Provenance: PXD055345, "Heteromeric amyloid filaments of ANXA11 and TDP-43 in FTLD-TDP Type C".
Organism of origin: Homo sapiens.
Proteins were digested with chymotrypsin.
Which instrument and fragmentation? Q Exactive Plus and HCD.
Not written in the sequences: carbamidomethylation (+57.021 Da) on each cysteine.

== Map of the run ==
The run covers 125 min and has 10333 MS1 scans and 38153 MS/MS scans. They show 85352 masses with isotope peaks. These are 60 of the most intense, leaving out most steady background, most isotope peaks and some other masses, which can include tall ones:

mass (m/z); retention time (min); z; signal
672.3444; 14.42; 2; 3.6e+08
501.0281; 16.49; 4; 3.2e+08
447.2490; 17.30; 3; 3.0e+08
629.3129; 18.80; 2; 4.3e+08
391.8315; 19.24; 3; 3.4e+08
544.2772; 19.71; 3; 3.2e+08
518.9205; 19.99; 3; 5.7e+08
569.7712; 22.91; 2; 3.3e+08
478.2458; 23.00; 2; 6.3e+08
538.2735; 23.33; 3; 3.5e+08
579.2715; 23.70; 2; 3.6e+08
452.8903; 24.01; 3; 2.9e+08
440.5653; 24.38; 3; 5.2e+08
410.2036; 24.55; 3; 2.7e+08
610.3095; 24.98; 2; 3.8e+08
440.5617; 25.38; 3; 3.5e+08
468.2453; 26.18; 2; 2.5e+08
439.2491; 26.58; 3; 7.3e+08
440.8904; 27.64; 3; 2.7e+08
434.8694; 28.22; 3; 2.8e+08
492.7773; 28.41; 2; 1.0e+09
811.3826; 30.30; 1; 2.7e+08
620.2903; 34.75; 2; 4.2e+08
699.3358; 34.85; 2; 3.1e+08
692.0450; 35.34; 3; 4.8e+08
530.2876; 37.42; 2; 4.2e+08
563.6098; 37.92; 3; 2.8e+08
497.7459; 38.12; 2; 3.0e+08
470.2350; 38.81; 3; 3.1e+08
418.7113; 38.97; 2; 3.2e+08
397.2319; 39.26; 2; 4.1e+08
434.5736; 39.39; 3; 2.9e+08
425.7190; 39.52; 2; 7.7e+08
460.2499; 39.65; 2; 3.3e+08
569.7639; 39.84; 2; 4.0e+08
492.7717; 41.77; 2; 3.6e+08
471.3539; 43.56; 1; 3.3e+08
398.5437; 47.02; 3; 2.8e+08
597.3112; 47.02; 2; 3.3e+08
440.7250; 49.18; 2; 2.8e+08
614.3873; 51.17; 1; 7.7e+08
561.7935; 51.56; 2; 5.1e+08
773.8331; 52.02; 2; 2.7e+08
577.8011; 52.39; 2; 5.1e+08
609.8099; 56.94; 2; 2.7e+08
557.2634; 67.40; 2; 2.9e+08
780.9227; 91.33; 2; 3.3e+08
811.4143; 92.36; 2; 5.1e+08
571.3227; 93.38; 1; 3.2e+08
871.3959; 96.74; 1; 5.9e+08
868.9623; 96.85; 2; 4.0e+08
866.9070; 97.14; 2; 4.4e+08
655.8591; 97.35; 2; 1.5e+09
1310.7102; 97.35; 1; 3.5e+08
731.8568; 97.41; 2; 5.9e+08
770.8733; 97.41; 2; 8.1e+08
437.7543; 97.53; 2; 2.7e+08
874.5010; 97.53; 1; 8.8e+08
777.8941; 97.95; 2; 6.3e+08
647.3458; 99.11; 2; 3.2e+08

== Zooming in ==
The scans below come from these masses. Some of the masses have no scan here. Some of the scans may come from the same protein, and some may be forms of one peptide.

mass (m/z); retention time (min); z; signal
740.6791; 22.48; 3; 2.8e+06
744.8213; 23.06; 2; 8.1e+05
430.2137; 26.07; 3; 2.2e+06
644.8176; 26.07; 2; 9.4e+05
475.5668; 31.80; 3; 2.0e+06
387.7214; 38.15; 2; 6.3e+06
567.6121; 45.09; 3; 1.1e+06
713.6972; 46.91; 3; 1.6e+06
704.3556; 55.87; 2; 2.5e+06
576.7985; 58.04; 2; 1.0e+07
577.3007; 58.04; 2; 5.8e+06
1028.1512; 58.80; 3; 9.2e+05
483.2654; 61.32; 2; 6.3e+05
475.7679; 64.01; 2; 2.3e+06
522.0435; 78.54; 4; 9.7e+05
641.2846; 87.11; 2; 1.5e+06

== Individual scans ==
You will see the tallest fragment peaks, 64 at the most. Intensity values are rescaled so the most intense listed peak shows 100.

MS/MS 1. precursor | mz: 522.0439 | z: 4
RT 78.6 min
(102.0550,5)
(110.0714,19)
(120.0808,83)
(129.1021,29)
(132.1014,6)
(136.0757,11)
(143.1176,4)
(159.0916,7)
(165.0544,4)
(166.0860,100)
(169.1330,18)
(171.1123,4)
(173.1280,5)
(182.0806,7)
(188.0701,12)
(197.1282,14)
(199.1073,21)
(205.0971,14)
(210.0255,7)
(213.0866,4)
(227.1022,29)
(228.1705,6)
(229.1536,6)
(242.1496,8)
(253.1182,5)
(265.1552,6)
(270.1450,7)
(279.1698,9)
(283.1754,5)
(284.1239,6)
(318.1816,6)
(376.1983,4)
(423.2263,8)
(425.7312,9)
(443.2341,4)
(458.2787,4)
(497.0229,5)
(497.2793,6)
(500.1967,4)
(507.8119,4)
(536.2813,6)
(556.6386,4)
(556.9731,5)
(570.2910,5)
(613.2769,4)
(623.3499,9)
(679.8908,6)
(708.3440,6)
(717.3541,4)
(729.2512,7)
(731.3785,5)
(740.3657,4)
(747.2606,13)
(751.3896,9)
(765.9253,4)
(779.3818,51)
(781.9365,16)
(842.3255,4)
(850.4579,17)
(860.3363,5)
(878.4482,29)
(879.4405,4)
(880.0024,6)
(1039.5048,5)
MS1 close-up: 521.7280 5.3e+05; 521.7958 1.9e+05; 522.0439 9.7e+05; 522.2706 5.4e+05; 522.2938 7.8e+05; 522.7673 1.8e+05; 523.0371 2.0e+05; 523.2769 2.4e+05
Assignment: VPEPVPGKKLPTTGEVHIW as its M+1 isotope 0.99
Fragment ions: imm(E) at 102.0550; imm(H) at 110.0714; imm(W) at 159.0916; a2 at 169.1330; b2 at 197.1282; y1 at 205.0971; y2 at 318.1816; b4 at 423.2263; y18^4 at 497.0229; y6 at 740.3657; b15^2 at 765.9253; y14^2 at 781.9365; y16^2 at 880.0024; y9 at 1039.5048

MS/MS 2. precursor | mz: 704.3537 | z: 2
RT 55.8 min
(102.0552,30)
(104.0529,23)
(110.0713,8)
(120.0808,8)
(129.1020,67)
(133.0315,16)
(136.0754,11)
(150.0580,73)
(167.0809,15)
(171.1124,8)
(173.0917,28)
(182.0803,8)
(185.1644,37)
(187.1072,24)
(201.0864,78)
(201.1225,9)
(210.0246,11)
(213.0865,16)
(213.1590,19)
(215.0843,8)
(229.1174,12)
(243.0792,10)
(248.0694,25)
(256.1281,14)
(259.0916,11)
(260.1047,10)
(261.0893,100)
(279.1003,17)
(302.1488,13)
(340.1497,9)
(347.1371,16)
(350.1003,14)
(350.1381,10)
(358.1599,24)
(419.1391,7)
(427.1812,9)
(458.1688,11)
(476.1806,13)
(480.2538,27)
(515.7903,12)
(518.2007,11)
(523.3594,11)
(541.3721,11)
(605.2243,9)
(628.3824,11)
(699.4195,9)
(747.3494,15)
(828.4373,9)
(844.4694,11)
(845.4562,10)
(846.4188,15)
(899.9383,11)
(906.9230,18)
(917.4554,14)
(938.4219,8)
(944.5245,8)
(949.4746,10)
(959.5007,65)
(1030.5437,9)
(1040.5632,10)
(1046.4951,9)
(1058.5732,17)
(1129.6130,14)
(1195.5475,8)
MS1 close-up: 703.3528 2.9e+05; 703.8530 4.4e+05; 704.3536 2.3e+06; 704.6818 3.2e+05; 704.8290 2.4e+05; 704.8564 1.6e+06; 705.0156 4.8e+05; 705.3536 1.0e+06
Assignment: VIKTVSSEDVAEM 0.99
Fragment ions: imm(E) at 102.0552; imm(M) at 104.0529; y1 at 150.0580; a2 at 185.1644; b2 at 213.1590; y2-H2O at 261.0893; y2 at 279.1003; y3 at 350.1381; internal SSED at 419.1391; b9^2 at 480.2538; b5-H2O at 523.3594; b5 at 541.3721; b8 at 844.4694; b9 at 959.5007; b10-H2O at 1040.5632; b10 at 1058.5732; b11 at 1129.6130; y11 at 1195.5475

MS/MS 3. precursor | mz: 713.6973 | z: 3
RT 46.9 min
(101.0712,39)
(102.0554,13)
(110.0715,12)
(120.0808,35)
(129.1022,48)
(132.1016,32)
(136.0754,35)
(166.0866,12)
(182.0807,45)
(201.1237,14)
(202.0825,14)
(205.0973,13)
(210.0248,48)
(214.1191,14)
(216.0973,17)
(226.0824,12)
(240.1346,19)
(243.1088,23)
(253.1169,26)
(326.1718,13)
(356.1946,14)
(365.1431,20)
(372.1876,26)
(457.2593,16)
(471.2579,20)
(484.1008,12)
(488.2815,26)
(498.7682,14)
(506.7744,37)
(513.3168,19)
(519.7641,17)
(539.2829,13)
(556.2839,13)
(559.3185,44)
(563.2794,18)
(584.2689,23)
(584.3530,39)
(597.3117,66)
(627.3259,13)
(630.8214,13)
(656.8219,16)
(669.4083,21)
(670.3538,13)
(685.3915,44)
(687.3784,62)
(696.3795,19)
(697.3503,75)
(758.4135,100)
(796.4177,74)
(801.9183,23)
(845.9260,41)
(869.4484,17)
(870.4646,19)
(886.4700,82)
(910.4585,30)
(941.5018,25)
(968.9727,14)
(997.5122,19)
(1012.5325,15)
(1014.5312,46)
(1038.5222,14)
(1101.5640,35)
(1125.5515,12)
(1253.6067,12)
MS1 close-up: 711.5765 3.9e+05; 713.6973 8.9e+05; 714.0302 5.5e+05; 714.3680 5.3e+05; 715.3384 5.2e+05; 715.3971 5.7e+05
Assignment: KENPDIVNQSQQAQAREAL 0.99
Fragment ions: imm(Q) at 101.0712; imm(E) at 102.0554; y1 at 132.1016; internal VN at 214.1191; internal QS at 216.0973; b2-H2O at 240.1346; internal NQ at 243.1088; internal PDI at 326.1718; b3 at 372.1876; y4-NH3 at 471.2579; y4 at 488.2815; y9-H2O^2 at 498.7682; b9^2 at 519.7641; internal PDIVN at 539.2829; y5 at 559.3185; b10^2 at 563.2794; b5 at 584.2689; y6-NH3 at 670.3538; y6 at 687.3784; b6 at 697.3503; y7 at 758.4135; b7 at 796.4177; y8-NH3 at 869.4484; y8 at 886.4700; b8 at 910.4585; b17^2 at 968.9727; y9-NH3 at 997.5122; y9 at 1014.5312; b9 at 1038.5222; y10 at 1101.5640; b10 at 1125.5515; b11 at 1253.6067

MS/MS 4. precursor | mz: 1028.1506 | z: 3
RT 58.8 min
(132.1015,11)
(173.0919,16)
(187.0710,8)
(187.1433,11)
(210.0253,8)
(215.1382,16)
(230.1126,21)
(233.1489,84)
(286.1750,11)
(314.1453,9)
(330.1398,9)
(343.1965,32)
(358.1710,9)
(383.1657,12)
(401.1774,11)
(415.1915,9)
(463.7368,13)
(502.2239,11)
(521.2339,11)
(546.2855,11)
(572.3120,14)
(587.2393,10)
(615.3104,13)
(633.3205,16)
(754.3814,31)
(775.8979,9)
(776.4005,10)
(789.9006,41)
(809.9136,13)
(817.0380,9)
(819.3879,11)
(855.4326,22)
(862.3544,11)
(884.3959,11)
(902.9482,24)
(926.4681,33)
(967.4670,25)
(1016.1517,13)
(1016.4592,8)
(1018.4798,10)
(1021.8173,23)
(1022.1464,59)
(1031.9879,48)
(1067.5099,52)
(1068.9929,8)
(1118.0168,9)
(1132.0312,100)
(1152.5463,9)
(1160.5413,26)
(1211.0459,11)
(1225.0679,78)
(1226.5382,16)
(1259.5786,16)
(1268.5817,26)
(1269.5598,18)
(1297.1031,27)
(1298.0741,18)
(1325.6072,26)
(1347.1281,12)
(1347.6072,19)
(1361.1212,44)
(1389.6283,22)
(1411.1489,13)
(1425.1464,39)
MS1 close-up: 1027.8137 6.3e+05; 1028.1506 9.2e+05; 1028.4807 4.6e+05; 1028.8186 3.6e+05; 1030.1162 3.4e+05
Assignment: GRGLTSPGEAPEAGARAPEEEAEGESGGAGATL as its M+1 isotope 0.99
Fragment ions: y1 at 132.1015; internal AT at 173.0919; internal GE at 187.0710; y2-H2O at 215.1382; internal GAT at 230.1126; y2 at 233.1489; y3-H2O at 286.1750; y4-H2O at 343.1965; b10^2 at 463.7368; y7 at 546.2855; b6 at 572.3120; y8-H2O at 615.3104; y8 at 633.3205; b16^2 at 754.3814; b17^2 at 789.9006; y10 at 819.3879; b9 at 855.4326; b19^2 at 902.9482; b10 at 926.4681; b20^2 at 967.4670; prec-H2O^3 at 1021.8173; prec-NH3^3 at 1022.1464; b21^2 at 1031.9879; b22^2 at 1067.5099; b23^2 at 1132.0312; b12 at 1152.5463; b24^2 at 1160.5413; b25^2 at 1225.0679; b26-H2O^2 at 1259.5786; b26^2 at 1268.5817; b27^2 at 1297.1031; b28^2 at 1325.6072; b29^2 at 1361.1212; b30^2 at 1389.6283; b31^2 at 1425.1464

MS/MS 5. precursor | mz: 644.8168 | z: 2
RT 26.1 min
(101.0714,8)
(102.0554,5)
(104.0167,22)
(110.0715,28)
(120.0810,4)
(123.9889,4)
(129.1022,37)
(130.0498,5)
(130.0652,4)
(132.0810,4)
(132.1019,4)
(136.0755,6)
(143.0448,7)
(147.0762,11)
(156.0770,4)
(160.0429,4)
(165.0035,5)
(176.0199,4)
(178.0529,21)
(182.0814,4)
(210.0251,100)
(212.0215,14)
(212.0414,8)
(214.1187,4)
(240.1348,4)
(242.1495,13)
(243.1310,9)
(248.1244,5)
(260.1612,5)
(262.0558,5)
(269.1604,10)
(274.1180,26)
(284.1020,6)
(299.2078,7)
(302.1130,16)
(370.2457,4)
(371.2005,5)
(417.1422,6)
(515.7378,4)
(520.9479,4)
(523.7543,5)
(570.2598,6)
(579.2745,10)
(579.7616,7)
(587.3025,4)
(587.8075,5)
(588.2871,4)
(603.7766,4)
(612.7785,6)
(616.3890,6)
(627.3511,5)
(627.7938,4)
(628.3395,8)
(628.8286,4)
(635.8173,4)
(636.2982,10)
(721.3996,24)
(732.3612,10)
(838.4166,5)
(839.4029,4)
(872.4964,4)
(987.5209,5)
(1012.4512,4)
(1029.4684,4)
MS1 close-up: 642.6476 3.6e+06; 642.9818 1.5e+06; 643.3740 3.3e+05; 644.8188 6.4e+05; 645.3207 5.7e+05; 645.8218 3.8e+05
Assignment: DWDNKQNKQL 0.99
Fragment ions: imm(Q) at 101.0714; y1 at 132.1019; y2-H2O at 242.1495; y2-NH3 at 243.1310; y2 at 260.1612; a2 at 274.1180; b2-H2O at 284.1020; b2 at 302.1130; y3-H2O at 370.2457; internal NKQ at 371.2005; b3 at 417.1422; b9-H2O^2 at 570.2598; b9^2 at 579.2745; y9^2 at 587.3025; y9^2 M+1 at 587.8075; prec-H2O^2 at 635.8173; prec-NH3^2 at 636.2982; y7 at 872.4964; y8 at 987.5209; b8-NH3 at 1012.4512; b8 at 1029.4684

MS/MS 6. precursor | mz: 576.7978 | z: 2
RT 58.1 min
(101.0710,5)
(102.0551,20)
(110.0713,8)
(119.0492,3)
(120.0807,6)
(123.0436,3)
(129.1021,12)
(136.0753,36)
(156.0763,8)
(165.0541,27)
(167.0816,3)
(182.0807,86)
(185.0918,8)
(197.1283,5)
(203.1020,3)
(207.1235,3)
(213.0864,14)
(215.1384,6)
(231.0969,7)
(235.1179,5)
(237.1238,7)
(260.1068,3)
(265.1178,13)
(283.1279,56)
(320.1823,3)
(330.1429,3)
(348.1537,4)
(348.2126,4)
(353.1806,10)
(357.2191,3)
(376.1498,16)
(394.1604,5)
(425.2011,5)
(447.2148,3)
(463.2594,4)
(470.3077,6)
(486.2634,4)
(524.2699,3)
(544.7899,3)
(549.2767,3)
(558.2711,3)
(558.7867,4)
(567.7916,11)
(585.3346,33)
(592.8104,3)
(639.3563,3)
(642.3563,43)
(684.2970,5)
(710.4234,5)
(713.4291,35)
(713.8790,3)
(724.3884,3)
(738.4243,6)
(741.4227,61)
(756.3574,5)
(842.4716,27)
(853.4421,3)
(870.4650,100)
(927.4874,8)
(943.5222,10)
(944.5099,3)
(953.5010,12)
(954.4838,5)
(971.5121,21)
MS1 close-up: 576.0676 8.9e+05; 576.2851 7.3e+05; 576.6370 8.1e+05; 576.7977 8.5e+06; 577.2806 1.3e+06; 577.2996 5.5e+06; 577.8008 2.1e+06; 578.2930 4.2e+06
Assignment: RLTVDGVETY 0.99
Fragment ions: imm(E) at 102.0551; imm(Y) at 136.0753; y1 at 182.0807; internal LT-H2O at 197.1283; internal ET-CO at 203.1020; internal ET-H2O at 213.0864; internal LT at 215.1384; internal ET at 231.0969; y2-H2O at 265.1178; y2 at 283.1279; y3-H2O at 394.1604; b4 at 470.3077; b9^2 at 486.2634; prec-H2O^2 at 567.7916; b5 at 585.3346; b6 at 642.3563; a7 at 713.4291; b7 at 741.4227; a8 at 842.4716; b8-NH3 at 853.4421; b8 at 870.4650; a9 at 943.5222; b9-H2O at 953.5010; b9-NH3 at 954.4838; b9 at 971.5121

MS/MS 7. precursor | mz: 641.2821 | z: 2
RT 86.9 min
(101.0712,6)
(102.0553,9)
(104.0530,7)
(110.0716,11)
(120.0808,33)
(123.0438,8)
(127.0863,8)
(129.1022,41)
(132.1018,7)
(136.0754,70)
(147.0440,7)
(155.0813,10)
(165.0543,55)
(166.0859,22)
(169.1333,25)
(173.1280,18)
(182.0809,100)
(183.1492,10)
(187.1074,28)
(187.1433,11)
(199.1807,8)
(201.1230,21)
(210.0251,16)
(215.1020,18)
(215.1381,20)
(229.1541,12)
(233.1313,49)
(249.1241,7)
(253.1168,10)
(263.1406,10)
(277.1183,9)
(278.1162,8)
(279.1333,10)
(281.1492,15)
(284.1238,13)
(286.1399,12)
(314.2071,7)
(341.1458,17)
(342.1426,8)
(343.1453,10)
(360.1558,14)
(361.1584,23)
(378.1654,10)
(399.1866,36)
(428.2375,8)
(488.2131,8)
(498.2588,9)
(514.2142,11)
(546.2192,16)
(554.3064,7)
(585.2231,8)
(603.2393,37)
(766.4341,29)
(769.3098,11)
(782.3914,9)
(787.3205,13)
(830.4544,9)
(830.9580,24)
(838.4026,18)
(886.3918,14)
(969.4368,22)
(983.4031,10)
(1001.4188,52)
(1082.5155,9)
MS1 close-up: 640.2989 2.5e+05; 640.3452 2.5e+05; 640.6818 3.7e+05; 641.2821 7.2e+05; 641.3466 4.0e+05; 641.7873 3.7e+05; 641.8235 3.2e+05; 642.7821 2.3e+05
Assignment: GPGEFDPSVDVY 0.99
Fragment ions: imm(E) at 102.0553; imm(F) at 120.0808; a2 at 127.0863; imm(Y) at 136.0754; b2 at 155.0813; y1 at 182.0809; y2-H2O at 263.1406; y2 at 281.1492; internal PGE at 284.1238; b4 at 341.1458; internal FDP at 360.1558; y3-H2O at 378.1654; internal DPSV at 399.1866; b5 at 488.2131; internal PSVDV at 498.2588; internal PGEFD at 546.2192; b6 at 603.2393; b8-H2O at 769.3098; b8 at 787.3205; b9 at 886.3918; b10-H2O at 983.4031; b10 at 1001.4188

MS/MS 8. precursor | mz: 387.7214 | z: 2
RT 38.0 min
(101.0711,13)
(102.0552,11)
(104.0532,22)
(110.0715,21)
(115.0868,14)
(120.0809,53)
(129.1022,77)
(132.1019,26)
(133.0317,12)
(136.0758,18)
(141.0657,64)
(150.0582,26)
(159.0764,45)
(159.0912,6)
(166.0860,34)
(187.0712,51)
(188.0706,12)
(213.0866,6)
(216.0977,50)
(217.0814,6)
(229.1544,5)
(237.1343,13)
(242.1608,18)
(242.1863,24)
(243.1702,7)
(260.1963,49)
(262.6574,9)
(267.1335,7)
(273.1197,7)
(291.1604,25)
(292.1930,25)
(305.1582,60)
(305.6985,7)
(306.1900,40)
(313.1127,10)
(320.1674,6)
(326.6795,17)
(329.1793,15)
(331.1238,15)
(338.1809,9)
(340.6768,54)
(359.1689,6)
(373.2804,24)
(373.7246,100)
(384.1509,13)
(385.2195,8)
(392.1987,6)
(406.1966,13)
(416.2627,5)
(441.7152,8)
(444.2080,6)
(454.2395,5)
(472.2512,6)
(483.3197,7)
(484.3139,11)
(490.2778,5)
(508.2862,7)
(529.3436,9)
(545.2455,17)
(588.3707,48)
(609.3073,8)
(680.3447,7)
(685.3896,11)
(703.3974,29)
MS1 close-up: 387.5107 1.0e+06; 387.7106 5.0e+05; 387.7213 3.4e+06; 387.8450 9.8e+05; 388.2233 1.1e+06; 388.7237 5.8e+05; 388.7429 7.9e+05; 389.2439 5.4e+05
Assignment: ADSQIKL 0.90
Fragment ions: imm(Q) at 101.0711; y1 at 132.1019; a2 at 159.0764; b2 at 187.0712; y2-H2O at 242.1863; y2-NH3 at 243.1702; y2 at 260.1963; internal DSQ-H2O at 313.1127; internal SQI at 329.1793; internal DSQ at 331.1238; y3 at 373.2804; b4-H2O at 384.1509; internal DSQI at 444.2080; y4-NH3 at 484.3139; y5 at 588.3707; y6-H2O at 685.3896; y6 at 703.3974

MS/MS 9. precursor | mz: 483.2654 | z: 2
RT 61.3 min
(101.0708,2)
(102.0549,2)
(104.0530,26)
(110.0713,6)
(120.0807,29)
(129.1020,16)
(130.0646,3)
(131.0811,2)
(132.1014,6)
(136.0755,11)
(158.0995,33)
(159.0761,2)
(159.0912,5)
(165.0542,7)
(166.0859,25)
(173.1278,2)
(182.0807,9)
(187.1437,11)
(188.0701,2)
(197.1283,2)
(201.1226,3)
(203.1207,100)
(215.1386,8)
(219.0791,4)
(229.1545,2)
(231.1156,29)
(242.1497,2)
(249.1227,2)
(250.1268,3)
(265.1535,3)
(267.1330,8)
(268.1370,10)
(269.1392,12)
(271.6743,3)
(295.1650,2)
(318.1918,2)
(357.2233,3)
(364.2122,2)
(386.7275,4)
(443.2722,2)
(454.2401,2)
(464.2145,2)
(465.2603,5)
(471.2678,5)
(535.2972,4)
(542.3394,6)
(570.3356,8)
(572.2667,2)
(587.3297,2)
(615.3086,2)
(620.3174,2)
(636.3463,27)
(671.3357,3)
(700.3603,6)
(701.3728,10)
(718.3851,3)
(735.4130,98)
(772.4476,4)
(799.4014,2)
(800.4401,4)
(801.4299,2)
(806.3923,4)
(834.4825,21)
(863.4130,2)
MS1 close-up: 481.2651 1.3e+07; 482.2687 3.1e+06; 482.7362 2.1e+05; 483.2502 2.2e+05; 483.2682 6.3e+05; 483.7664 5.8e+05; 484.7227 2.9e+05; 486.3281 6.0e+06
Assignment: MVVTRNVF 0.99
Fragment ions: imm(M) at 104.0530; imm(F) at 120.0807; y1 at 166.0859; internal VT-CO at 173.1278; internal VT at 201.1226; a2 at 203.1207; b2 at 231.1156; y2 at 265.1535; internal VTR at 357.2233; internal VTRN at 471.2678; y4 at 535.2972; b5 at 587.3297; y5 at 636.3463; b6 at 701.3728; y6-NH3 at 718.3851; y6 at 735.4130; a7 at 772.4476; b7 at 800.4401; y7 at 834.4825

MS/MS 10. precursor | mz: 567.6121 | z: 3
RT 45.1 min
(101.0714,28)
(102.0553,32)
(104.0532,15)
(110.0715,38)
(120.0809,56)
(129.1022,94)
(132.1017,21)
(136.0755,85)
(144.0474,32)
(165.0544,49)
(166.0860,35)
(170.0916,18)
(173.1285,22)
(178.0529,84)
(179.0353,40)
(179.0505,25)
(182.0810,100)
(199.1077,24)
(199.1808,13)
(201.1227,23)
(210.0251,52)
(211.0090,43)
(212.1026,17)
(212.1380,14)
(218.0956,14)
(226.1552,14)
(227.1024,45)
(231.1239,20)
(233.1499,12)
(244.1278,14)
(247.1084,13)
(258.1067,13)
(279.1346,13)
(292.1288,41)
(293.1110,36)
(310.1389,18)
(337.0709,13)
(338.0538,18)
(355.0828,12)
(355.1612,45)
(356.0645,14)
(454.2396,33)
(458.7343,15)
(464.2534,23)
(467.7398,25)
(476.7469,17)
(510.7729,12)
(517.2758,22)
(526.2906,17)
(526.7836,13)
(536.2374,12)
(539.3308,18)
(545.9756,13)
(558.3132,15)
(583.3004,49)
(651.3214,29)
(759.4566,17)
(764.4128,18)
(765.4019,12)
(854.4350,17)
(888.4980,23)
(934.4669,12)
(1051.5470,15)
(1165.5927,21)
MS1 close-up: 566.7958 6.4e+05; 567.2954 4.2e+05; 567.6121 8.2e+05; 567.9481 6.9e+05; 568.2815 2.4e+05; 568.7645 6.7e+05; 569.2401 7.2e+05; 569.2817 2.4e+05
Assignment: KHGAGAEISTVNPEQY 0.90
Fragment ions: imm(Q) at 101.0714; imm(E) at 102.0553; imm(H) at 110.0715; imm(Y) at 136.0755; y1 at 182.0810; internal GAE at 258.1067; y2-H2O at 292.1288; y2-NH3 at 293.1110; y2 at 310.1389; internal PEQ at 355.1612; b10-H2O^2 at 467.7398; b10^2 at 476.7469; b11-H2O^2 at 517.2758; y4 at 536.2374; b12^2 at 583.3004; b7 at 651.3214; b8 at 764.4128; b10-H2O at 934.4669; b11 at 1051.5470; b12 at 1165.5927

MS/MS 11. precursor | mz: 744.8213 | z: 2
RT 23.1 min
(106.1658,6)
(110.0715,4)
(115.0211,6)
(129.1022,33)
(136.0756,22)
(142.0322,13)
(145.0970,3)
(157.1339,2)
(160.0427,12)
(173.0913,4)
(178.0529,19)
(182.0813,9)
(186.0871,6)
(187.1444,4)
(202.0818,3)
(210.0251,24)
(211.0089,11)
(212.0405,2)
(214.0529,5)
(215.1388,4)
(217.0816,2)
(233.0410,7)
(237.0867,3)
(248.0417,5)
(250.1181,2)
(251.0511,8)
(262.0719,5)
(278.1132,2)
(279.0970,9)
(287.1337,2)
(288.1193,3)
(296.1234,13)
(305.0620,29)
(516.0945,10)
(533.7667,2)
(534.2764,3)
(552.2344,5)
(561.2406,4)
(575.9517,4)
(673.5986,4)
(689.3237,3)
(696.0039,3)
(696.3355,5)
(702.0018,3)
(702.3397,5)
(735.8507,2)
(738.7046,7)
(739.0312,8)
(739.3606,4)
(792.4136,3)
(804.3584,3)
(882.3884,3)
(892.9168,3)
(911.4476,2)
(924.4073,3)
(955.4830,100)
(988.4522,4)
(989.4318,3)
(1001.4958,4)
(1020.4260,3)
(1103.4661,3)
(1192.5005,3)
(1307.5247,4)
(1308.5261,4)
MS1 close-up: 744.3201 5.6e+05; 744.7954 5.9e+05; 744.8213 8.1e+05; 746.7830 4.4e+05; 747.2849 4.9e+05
Assignment: LTKCADDSETANY as its M+1 isotope 0.99
Fragment ions: imm(Y) at 136.0756; y1 at 182.0813; a2 at 187.1444; b2 at 215.1388; y2-H2O at 278.1132; y2-NH3 at 279.0970; y2 at 296.1234; b10-H2O^2 at 552.2344; b10^2 at 561.2406; b6 at 689.3237; b7 at 804.3584; b9 at 1020.4260; b10-H2O at 1103.4661; b11 at 1192.5005

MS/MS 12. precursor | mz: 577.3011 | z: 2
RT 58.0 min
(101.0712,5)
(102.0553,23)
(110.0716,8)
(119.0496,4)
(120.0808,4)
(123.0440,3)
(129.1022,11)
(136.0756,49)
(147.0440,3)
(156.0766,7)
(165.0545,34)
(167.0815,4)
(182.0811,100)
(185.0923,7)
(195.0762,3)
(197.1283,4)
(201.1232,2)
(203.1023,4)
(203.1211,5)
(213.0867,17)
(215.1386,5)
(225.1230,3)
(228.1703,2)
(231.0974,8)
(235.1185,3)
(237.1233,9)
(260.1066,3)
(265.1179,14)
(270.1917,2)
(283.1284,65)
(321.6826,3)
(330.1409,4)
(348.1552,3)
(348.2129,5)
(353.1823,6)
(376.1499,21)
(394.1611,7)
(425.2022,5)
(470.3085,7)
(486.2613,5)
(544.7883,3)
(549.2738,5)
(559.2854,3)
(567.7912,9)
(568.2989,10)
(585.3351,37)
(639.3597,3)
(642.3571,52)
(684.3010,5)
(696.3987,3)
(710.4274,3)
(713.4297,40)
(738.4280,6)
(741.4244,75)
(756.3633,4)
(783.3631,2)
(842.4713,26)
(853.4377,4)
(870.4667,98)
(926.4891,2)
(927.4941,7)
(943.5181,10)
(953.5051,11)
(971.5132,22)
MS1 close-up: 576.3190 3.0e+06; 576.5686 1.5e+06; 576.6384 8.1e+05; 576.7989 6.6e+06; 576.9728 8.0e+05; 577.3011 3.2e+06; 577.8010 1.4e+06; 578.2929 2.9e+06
Assignment: RLTVDGVETY as its M+1 isotope 0.99
Fragment ions: imm(E) at 102.0553; imm(Y) at 136.0756; y1 at 182.0811; internal LT-H2O at 197.1283; internal TV at 201.1232; internal ET-CO at 203.1023; internal ET-H2O at 213.0867; internal LT at 215.1386; internal ET at 231.0974; y2-H2O at 265.1179; b2 at 270.1917; y2 at 283.1284; b6^2 at 321.6826; y3-H2O at 394.1611; b4 at 470.3085; b9^2 at 486.2613; prec-H2O^2 at 567.7912; b5 at 585.3351; b6 at 642.3571; a7 at 713.4297; b7 at 741.4244; a8 at 842.4713; b8-NH3 at 853.4377; b8 at 870.4667; a9 at 943.5181; b9-H2O at 953.5051; b9 at 971.5132

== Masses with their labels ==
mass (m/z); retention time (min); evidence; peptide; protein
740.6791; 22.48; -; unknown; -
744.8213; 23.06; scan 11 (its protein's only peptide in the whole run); LTKCADDSETANY as its M+1 isotope; ARIH2 (rests on one peptide)
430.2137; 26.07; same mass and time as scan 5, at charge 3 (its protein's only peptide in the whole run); DWDNKQNKQL; SYTL2 (rests on one peptide)
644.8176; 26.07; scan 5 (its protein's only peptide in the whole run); DWDNKQNKQL; SYTL2 (rests on one peptide)
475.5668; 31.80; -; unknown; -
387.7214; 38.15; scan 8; ADSQIKL; -
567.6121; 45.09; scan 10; KHGAGAEISTVNPEQY; PIP4K2B (or a close relative)
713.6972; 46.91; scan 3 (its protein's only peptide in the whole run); KENPDIVNQSQQAQAREAL; ARIH2 (rests on one peptide)
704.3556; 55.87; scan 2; VIKTVSSEDVAEM; PIP4K2B
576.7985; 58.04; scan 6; RLTVDGVETY; PIP4K2B
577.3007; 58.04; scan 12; RLTVDGVETY as its M+1 isotope; PIP4K2B
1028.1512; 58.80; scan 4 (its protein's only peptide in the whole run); GRGLTSPGEAPEAGARAPEEEAEGESGGAGATL as its M+1 isotope; PHF1 (rests on one peptide)
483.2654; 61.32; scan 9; MVVTRNVF; PIP4K2B
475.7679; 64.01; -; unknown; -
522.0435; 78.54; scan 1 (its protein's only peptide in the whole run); VPEPVPGKKLPTTGEVHIW as its M+1 isotope; SYTL2 (rests on one peptide)
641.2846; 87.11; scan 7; GPGEFDPSVDVY; PIP4K2B

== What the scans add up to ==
- Scans 1 and 5: 2 peptides of Synaptotagmin-like protein 2 (SYTL2, Q9HCH5). These scans cover residues 741-750 and 779-797 of its 934 residues.
- Scans 2, 6, 7, 9, 10 and 12: 5 peptides of Phosphatidylinositol 5-phosphate 4-kinase type-2 beta (PIP4K2B, P78356). These scans cover residues 148-160, 188-205, 338-349 and 388-403 of its 416 residues. 1 of the peptides could also come from a close relative.
- Scans 3 and 11: 2 peptides of E3 ubiquitin-protein ligase ARIH2 (ARIH2, O95376). These scans cover residues 277-289 and 344-362 of its 493 residues.